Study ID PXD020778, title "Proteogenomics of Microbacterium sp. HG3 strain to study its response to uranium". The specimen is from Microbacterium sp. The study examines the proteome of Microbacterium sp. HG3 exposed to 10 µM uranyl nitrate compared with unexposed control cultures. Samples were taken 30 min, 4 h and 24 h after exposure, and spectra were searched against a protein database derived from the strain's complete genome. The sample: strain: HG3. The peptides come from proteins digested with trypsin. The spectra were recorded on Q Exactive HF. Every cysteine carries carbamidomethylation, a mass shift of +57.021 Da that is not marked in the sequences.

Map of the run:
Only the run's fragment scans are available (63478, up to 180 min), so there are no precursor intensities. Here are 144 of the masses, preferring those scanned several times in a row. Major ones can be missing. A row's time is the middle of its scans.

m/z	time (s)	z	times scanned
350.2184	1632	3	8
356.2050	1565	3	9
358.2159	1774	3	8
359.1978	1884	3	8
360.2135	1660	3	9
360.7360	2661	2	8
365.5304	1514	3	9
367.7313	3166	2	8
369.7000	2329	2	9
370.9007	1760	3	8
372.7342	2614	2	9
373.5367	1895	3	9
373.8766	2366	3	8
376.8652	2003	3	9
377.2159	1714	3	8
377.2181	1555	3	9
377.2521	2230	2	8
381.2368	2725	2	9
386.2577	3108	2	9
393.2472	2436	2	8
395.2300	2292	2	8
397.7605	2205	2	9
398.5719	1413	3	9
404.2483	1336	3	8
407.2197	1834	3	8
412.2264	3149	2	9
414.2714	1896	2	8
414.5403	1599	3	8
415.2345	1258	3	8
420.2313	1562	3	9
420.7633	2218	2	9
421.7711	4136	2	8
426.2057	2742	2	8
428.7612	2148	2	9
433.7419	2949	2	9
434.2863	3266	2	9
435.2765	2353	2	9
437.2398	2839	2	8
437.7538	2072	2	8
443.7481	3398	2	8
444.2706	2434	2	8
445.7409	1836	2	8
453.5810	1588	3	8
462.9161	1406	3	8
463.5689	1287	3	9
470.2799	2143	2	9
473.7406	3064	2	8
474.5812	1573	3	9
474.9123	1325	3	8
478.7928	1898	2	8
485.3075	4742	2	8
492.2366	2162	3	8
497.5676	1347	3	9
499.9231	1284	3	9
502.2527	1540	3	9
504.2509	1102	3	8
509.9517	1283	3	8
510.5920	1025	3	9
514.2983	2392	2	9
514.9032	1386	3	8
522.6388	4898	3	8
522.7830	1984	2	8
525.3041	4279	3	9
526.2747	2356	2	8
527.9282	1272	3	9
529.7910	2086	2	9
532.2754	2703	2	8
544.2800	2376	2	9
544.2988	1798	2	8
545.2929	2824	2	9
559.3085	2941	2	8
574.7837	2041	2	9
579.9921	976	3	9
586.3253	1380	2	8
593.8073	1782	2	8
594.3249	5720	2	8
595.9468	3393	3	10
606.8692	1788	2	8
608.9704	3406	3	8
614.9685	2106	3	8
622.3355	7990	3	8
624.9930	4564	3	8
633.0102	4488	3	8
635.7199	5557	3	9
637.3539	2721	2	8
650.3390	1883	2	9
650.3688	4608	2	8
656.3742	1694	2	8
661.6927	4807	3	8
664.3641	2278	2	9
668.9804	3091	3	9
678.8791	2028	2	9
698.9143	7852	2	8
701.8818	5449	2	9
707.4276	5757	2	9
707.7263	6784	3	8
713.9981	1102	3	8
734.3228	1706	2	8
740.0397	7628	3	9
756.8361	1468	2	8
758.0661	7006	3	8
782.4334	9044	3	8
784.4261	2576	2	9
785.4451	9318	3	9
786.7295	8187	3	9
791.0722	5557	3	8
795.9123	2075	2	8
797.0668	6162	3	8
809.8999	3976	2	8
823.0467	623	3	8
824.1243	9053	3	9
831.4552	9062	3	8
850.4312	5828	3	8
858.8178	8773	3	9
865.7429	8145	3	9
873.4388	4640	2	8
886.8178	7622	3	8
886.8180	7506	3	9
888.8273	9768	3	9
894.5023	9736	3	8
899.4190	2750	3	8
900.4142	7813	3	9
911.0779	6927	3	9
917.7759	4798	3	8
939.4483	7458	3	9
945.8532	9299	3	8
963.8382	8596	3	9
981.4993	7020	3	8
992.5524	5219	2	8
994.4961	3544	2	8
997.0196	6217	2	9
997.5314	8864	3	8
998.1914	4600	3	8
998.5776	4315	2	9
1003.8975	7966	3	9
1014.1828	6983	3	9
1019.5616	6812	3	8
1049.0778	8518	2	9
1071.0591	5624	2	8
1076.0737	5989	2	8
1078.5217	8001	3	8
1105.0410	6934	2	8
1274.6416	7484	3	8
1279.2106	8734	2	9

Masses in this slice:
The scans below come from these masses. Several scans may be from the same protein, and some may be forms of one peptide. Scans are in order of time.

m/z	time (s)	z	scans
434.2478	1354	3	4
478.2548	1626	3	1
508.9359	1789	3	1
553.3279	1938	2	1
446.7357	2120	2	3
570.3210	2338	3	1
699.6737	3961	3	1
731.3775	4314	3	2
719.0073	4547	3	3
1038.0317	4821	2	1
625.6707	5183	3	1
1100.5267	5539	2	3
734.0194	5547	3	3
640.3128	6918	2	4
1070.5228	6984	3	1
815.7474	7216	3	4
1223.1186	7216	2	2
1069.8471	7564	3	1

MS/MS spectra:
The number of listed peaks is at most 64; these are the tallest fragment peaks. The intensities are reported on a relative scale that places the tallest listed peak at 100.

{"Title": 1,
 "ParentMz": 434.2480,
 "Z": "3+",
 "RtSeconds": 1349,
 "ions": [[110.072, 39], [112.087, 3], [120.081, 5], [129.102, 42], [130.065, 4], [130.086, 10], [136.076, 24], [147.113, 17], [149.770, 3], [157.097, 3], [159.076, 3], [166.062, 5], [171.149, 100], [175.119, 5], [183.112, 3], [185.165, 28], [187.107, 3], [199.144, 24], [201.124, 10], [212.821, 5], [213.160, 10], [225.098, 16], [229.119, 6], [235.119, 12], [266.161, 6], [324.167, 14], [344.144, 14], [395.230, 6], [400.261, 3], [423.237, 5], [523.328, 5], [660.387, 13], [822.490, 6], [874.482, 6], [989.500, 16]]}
Assigned peaks: {"y1": 147.11, "y3": 395.23, "y4": 523.33, "y5": 660.39, "y7": 874.48, "y8": 989.50, "b2": 199.14, "y1-H2O": 129.10, "y1-NH3": 130.09, "a2": 171.15, "VI-CO internal": 185.17, "ID-CO internal": 201.12, "VI internal": 213.16, "ID internal": 229.12, "HK internal": 266.16, "IDD internal": 344.14, "immonium H": 110.07, "immonium F": 120.08}
Putative peptide: VVIDDVHKTFK
Probability correct: 99%
Not ruled out: none

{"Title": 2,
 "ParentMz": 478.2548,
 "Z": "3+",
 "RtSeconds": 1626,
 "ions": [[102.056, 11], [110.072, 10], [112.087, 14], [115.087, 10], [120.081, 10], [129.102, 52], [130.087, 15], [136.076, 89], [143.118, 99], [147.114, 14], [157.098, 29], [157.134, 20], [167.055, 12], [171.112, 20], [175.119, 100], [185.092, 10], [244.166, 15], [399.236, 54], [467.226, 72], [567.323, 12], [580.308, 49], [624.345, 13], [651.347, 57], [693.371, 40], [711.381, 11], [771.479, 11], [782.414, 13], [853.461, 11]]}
Assigned peaks: {"y1": 175.12, "y3": 467.23, "y4": 580.31, "y5": 651.35, "b3": 399.24, "b5": 567.32, "b6": 624.35, "b7": 711.38, "b8": 782.41, "b9": 853.46, "b7-H2O": 693.37, "immonium E": 102.06, "immonium R-NH3": 112.09, "immonium Y": 136.08}
Putative peptide: RIEPAGSAALYER
Probability correct: 99%
Not ruled out: none

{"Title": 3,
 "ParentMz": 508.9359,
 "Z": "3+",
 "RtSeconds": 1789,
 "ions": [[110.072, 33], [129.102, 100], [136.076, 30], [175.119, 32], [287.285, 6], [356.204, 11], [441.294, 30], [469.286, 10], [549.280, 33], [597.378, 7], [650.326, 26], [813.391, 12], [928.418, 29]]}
Assigned peaks: {"y1": 175.12, "y4": 549.28, "y5": 650.33, "y6": 813.39, "y7": 928.42, "b3": 356.20, "b4": 469.29, "b5": 597.38, "a4": 441.29, "immonium Y": 136.08}
Putative peptide: RAQLKDYTSWTR
Probability correct: 99%
Not ruled out: none

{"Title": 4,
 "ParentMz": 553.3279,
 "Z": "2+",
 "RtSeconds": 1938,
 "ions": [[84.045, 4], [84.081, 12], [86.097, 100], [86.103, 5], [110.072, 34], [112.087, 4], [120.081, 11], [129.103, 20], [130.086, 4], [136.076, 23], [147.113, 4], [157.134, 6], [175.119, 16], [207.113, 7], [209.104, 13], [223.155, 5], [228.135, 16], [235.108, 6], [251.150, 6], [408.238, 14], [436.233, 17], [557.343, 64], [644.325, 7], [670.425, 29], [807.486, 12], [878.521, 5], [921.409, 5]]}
Assigned peaks: {"y1": 175.12, "y5": 557.34, "y6": 670.43, "y7": 807.49, "y8": 878.52, "b2": 228.14, "b4": 436.23, "a4": 408.24, "AH internal": 209.10, "HL-CO internal": 223.16, "HL internal": 251.15, "immonium L/I": 86.10, "immonium H": 110.07, "immonium R-NH3": 112.09}
Putative peptide: LNAHLPLATR
Probability correct: 99%
Not ruled out: none

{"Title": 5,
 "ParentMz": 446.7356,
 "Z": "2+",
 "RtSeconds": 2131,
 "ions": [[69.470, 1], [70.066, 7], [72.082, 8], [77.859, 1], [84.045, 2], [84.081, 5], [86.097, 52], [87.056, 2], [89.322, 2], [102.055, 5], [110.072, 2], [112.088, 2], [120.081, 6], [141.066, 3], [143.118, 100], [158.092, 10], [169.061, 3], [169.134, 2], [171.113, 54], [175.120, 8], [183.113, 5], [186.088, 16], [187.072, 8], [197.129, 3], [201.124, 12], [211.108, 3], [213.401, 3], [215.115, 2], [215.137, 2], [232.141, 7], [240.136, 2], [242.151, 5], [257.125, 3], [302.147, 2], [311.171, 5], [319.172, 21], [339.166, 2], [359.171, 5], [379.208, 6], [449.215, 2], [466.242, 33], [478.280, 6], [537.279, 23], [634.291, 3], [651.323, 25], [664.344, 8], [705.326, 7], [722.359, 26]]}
Assigned peaks: {"y1": 175.12, "y2": 232.14, "y3": 319.17, "y4": 466.24, "y5": 537.28, "y6": 651.32, "y7": 722.36, "b2": 171.11, "b3": 242.15, "y1-NH3": 158.09, "y2-NH3": 215.12, "y3-NH3": 302.15, "y4-NH3": 449.22, "y6-NH3": 634.29, "y7-NH3": 705.33, "b4-NH3": 339.17, "a2": 143.12, "AN internal": 186.09, "ANA internal": 257.13, "immonium L/I": 86.10, "immonium N": 87.06, "immonium R-NH3": 112.09, "immonium F": 120.08}
Putative peptide: GLANAFSGR
Probability correct: 99%
Not ruled out: none

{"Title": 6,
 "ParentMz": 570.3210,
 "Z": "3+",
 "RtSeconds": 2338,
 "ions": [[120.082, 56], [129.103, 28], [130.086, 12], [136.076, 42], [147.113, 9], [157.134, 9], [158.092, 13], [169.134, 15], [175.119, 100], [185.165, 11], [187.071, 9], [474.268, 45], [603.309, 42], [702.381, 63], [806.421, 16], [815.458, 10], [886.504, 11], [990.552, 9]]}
Assigned peaks: {"y1": 175.12, "y4": 474.27, "y5": 603.31, "y6": 702.38, "y7": 815.46, "y8": 886.50, "y1-NH3": 158.09, "b8-NH3": 806.42, "b10-NH3": 990.55, "GE internal": 187.07}
Putative peptide: ARRPEAAAALVELGER
Probability correct: 90%
Not ruled out: none

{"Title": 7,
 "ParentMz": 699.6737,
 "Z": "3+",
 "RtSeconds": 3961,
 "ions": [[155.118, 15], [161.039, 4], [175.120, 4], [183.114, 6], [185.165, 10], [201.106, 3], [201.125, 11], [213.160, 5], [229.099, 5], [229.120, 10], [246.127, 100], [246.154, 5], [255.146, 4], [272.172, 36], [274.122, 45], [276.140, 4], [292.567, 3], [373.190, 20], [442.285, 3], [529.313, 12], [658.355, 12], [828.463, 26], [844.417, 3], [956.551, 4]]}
Assigned peaks: {"y1": 175.12, "y2": 272.17, "y4": 442.29, "y5": 529.31, "y6": 658.36, "y8": 828.46, "y9": 956.55, "b2": 274.12, "b3": 373.19, "y2-NH3": 255.15, "a2": 246.13, "LV-CO internal": 185.17, "LD-CO internal": 201.13, "LV internal": 213.16, "LD internal": 229.12, "M(ox)K internal": 276.14}
Putative peptide: CLVLDYDDM(ox)KGIESGIPR
Probability correct: 99%
Not ruled out: none

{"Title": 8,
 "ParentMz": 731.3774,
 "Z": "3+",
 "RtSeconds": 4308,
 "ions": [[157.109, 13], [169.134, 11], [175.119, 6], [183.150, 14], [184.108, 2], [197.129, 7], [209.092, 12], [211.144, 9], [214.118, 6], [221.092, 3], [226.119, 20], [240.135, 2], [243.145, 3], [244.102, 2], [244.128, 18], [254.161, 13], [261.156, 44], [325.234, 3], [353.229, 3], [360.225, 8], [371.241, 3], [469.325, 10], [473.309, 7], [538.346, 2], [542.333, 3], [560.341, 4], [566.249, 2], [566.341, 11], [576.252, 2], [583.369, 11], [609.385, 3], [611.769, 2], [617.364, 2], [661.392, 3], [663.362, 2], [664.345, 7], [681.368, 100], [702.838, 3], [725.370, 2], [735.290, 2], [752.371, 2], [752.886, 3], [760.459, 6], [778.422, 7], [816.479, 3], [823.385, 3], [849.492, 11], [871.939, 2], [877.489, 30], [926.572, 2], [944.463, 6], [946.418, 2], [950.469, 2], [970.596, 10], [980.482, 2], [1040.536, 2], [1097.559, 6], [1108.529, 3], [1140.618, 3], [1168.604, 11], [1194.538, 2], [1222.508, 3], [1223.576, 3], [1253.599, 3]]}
Assigned peaks: none
Putative peptide: unidentified

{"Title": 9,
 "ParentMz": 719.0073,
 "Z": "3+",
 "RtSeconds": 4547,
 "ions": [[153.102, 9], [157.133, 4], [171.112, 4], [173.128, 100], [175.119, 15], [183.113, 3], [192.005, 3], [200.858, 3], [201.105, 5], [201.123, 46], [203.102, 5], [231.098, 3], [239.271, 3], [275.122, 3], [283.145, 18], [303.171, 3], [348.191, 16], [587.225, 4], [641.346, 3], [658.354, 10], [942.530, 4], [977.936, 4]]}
Assigned peaks: none
Putative peptide: no confident match

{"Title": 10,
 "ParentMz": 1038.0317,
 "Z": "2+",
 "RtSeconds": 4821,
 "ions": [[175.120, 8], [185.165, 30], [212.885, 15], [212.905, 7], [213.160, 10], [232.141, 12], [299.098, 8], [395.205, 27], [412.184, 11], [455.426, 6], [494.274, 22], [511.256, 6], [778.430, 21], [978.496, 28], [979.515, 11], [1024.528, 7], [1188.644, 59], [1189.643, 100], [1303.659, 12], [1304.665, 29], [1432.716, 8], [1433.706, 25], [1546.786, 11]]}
Assigned peaks: none
Putative peptide: not identified
A peptide near this m/z would explain some peaks: IVDGGSLEDPIAENGLVYGR [z=2] - y1 175.12, b2 213.16, y2 232.14, y3 395.21, y4 494.27, y9 978.50, y11 1188.64, y12 1303.66, y13 1432.72

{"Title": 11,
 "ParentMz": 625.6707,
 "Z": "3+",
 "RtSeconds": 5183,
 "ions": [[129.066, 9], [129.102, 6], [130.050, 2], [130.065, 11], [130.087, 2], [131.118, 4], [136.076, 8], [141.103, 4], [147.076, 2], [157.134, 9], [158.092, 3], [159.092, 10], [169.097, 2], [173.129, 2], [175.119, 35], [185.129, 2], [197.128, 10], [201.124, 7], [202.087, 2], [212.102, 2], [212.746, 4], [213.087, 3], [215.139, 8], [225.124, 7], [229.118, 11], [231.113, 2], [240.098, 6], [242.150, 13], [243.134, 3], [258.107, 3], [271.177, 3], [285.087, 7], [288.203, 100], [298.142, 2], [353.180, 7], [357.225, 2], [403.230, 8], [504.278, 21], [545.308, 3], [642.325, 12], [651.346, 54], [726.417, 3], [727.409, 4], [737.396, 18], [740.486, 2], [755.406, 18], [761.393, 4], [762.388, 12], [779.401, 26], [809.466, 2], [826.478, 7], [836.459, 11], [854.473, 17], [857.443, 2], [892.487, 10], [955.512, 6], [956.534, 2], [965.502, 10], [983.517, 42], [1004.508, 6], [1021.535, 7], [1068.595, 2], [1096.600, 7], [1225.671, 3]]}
Assigned peaks: {"y1": 175.12, "y2": 288.20, "y3": 403.23, "y4": 504.28, "y5": 651.35, "y6": 779.40, "y7": 892.49, "y8": 1021.54, "b2": 258.11, "b5": 642.33, "b6": 755.41, "b7": 854.47, "b8": 983.52, "b9": 1096.60, "y1-NH3": 158.09, "y2-NH3": 271.18, "y6-H2O": 761.39, "y8-NH3": 1004.51, "b2-H2O": 240.10, "b3-H2O": 353.18, "b6-H2O": 737.40, "b7-H2O": 836.46, "b8-H2O": 965.50, "a6": 727.41, "a7": 826.48, "DI-CO internal": 201.12, "EL-CO internal": 215.14, "EL-H2O internal": 225.12, "DI internal": 229.12, "QI internal": 242.15, "EL internal": 243.13}
Putative peptide: EQIRDIVELQFTDLR
Probability correct: 99%
Not ruled out: none

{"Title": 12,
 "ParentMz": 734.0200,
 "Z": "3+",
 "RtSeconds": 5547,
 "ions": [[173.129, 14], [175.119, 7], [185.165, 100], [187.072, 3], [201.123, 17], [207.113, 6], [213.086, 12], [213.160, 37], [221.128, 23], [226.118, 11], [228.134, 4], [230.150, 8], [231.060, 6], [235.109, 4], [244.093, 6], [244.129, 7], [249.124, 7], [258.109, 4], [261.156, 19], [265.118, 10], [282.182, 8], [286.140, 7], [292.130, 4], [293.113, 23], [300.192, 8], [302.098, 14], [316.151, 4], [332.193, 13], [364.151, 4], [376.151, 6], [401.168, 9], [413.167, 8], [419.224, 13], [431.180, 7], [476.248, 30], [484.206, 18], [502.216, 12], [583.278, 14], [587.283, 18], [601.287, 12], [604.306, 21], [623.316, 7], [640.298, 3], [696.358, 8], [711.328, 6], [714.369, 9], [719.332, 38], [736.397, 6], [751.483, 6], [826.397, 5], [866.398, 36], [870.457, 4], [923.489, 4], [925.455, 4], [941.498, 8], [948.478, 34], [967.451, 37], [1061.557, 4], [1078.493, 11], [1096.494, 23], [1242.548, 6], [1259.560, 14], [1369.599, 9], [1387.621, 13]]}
Assigned peaks: {"y2": 261.16, "y3": 332.19, "y4": 419.22, "y5": 476.25, "y6": 604.31, "y7": 719.33, "y8": 866.40, "y9": 967.45, "y10": 1096.49, "y11": 1259.56, "y13": 1387.62, "b2": 213.16, "b3": 300.19, "b7": 714.37, "b9": 870.46, "b10": 941.50, "y2-NH3": 244.13, "y6-NH3": 587.28, "y10-H2O": 1078.49, "y13-H2O": 1369.60, "b3-H2O": 282.18, "b7-H2O": 696.36, "b10-H2O": 923.49, "a2": 185.17, "IS-CO internal": 173.13, "DA internal": 187.07, "IS internal": 201.12, "AY-CO internal": 207.11, "TF-CO internal": 221.13, "AVG internal": 228.13, "DD internal": 231.06, "AY internal": 235.11, "DQ internal": 244.09, "TF internal": 249.12, "YE-CO internal": 265.12, "DAV internal": 286.14, "GAY internal": 292.13, "YE internal": 293.11, "DDA internal": 302.10, "SLD internal": 316.15, "AYE internal": 364.15, "DDAV internal": 401.17, "SLDD internal": 431.18}
Putative peptide: VISLDDAVGAYETFDQGSANK
Probability correct: 99%
Not ruled out: none

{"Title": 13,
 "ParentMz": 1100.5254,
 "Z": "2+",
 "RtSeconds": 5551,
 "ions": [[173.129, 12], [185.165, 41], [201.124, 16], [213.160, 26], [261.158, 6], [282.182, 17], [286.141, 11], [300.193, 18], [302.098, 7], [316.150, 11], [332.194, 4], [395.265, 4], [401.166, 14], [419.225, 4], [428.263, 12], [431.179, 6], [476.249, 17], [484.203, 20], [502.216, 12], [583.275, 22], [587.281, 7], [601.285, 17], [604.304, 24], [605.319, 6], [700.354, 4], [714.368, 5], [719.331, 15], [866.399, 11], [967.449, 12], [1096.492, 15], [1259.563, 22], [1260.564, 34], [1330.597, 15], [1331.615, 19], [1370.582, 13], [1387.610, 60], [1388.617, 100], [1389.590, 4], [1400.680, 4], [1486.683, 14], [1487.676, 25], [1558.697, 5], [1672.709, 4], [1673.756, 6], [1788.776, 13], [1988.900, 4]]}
Same neutral mass as scan 12, at another charge and at about the same time. Recurring here: scan 12's y5, y6, y7, y8, y9, y10, y11 and y13.
Assigned peaks: {"y2": 261.16, "y3": 332.19, "y4": 419.23, "y5": 476.25, "y6": 604.30, "y7": 719.33, "y8": 866.40, "y9": 967.45, "y10": 1096.49, "y11": 1259.56, "y12": 1330.60, "y13": 1387.61, "y14": 1486.68, "b2": 213.16, "b3": 300.19, "b7": 714.37, "y6-NH3": 587.28, "y13-NH3": 1370.58, "b3-H2O": 282.18, "b4-H2O": 395.27, "a2": 185.17, "IS-CO internal": 173.13, "IS internal": 201.12, "DAV internal": 286.14, "DDA internal": 302.10, "SLD internal": 316.15, "DDAV internal": 401.17, "SLDD internal": 431.18, "y13 M+1": 1388.62}
Putative peptide: VISLDDAVGAYETFDQGSANK
Probability correct: 99%
Not ruled out: none

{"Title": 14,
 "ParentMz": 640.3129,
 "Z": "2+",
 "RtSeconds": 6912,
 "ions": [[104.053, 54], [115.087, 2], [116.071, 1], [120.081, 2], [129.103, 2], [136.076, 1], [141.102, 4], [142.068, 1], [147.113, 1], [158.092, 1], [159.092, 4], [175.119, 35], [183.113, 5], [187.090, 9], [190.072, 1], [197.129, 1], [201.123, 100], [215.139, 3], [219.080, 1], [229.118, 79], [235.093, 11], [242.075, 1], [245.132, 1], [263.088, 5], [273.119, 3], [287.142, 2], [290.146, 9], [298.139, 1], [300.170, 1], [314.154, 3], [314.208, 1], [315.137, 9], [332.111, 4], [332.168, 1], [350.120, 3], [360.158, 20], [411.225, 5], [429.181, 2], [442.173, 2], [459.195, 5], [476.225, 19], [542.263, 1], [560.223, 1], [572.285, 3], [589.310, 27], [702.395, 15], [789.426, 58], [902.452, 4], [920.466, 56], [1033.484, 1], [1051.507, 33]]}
Assigned peaks: {"y1": 175.12, "y2": 290.15, "y3": 476.23, "y4": 589.31, "y5": 702.40, "y6": 789.43, "y7": 920.47, "y8": 1051.51, "b2": 229.12, "b3": 360.16, "y1-NH3": 158.09, "y2-NH3": 273.12, "y3-NH3": 459.20, "y4-NH3": 572.29, "y7-H2O": 902.45, "b5-H2O": 560.22, "a2": 201.12, "a3": 332.17, "MS internal": 219.08, "MM-CO internal": 235.09, "LM internal": 245.13, "MM internal": 263.09, "LW internal": 300.17, "SIL internal": 314.21, "MMS-H2O internal": 332.11, "MMS internal": 350.12, "immonium M": 104.05, "immonium W": 159.09}
Putative peptide: DLMMSILWDR
Probability correct: 99%
Not ruled out: none

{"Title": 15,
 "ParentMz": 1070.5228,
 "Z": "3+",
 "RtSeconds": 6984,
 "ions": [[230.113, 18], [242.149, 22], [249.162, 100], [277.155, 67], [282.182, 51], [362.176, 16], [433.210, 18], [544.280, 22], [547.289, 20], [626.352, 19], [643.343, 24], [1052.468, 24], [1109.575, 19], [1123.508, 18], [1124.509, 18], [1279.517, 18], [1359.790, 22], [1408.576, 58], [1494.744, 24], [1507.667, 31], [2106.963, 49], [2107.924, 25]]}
Assigned peaks: {"y11": 1279.52, "y12": 1408.58, "y13": 1507.67, "y19": 2106.96, "b2": 277.16, "a2": 249.16, "IAP internal": 282.18, "AFDV internal": 433.21, "PIAFD internal": 544.28, "PIAFDV internal": 643.34}
Putative peptide: YIAPIAFDVIPFAGNLVEDGDNETDEEKK
Probability correct: 60%
Not ruled out: none

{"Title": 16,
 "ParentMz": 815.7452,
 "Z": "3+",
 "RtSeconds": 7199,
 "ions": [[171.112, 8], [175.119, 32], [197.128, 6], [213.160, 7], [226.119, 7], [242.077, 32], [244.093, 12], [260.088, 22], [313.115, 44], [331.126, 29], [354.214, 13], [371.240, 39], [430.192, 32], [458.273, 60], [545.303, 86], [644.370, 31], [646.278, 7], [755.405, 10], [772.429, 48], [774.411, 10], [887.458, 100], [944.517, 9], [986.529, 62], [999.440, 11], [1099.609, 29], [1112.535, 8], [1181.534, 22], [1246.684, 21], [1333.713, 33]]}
Assigned peaks: {"y1": 175.12, "y3": 371.24, "y4": 458.27, "y5": 545.30, "y6": 644.37, "y7": 772.43, "y8": 887.46, "y9": 986.53, "y10": 1099.61, "y11": 1246.68, "y12": 1333.71, "b3": 260.09, "b4": 331.13, "b5": 430.19, "b11": 999.44, "b12": 1112.54, "y3-NH3": 354.21, "y7-NH3": 755.41, "b3-H2O": 242.08, "b4-H2O": 313.12, "b13-H2O": 1181.53, "AV internal": 171.11, "PV internal": 197.13, "LV internal": 213.16, "PQ internal": 226.12, "DQ internal": 244.09}
Putative peptide: DGSAVTDGPQALSFLVDQVSSPVR
Probability correct: 99%
Not ruled out: none

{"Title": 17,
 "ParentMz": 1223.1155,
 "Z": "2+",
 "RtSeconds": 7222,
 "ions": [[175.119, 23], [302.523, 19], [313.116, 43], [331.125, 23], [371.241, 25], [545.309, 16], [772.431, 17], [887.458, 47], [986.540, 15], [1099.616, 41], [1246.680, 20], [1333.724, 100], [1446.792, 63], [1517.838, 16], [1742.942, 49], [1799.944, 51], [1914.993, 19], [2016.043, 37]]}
The same neutral mass as scan 16, in a different charge state and at about the same time. Recurring here: that scan's y3, y5, y7, y8, y9, y10, y11 and y12.
Assigned peaks: {"y1": 175.12, "y3": 371.24, "y5": 545.31, "y7": 772.43, "y8": 887.46, "y9": 986.54, "y10": 1099.62, "y11": 1246.68, "y12": 1333.72, "y13": 1446.79, "y14": 1517.84, "y16": 1742.94, "y17": 1799.94, "y18": 1914.99, "y19": 2016.04, "b4": 331.13, "b4-H2O": 313.12}
Putative peptide: DGSAVTDGPQALSFLVDQVSSPVR
Probability correct: 99%
Not ruled out: none

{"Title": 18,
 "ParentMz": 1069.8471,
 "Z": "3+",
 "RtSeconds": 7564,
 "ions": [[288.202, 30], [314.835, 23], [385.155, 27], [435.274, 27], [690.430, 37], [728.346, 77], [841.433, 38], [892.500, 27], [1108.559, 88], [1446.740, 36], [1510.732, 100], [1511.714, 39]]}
Assigned peaks: {"y2": 288.20, "y3": 435.27, "y6": 690.43, "y8": 892.50, "y10": 1108.56, "y14": 1510.73, "b7-NH3": 728.35, "b8-NH3": 841.43}
Putative peptide: QFNAGNIISDEVFFNPGTM(ox)SESDIAAFLR selected as M+1
Probability correct: 55%
Not ruled out: none

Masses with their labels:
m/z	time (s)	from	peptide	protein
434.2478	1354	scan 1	VVIDDVHKTFK	-
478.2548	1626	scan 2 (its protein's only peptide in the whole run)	RIEPAGSAALYER	Ferric uptake regulation protein FurA (A0A4Y4B3X8) (rests on one peptide)
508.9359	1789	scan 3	RAQLKDYTSWTR	-
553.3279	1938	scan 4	LNAHLPLATR	nucS
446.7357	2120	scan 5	GLANAFSGR	-
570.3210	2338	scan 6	ARRPEAAAALVELGER	-
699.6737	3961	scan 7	CLVLDYDDM(ox)KGIESGIPR	nucS
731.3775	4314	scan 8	not assigned	-
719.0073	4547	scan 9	not assigned	-
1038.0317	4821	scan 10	not assigned	-
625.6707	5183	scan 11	EQIRDIVELQFTDLR	-
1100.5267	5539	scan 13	VISLDDAVGAYETFDQGSANK	-
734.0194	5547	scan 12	VISLDDAVGAYETFDQGSANK	-
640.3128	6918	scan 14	DLMMSILWDR	-
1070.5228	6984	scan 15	YIAPIAFDVIPFAGNLVEDGDNETDEEKK (uncertain)	-
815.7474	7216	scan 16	DGSAVTDGPQALSFLVDQVSSPVR	-
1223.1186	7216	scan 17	DGSAVTDGPQALSFLVDQVSSPVR	-
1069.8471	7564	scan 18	QFNAGNIISDEVFFNPGTM(ox)SESDIAAFLR selected as M+1 (uncertain)	-

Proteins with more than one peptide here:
- Scans 4 and 7: 2 peptides of Endonuclease NucS (nucS, A0AAJ5VBD1, Microbacterium maritypicum). These scans cover residues 16-25 and 212-229 of its 231 residues.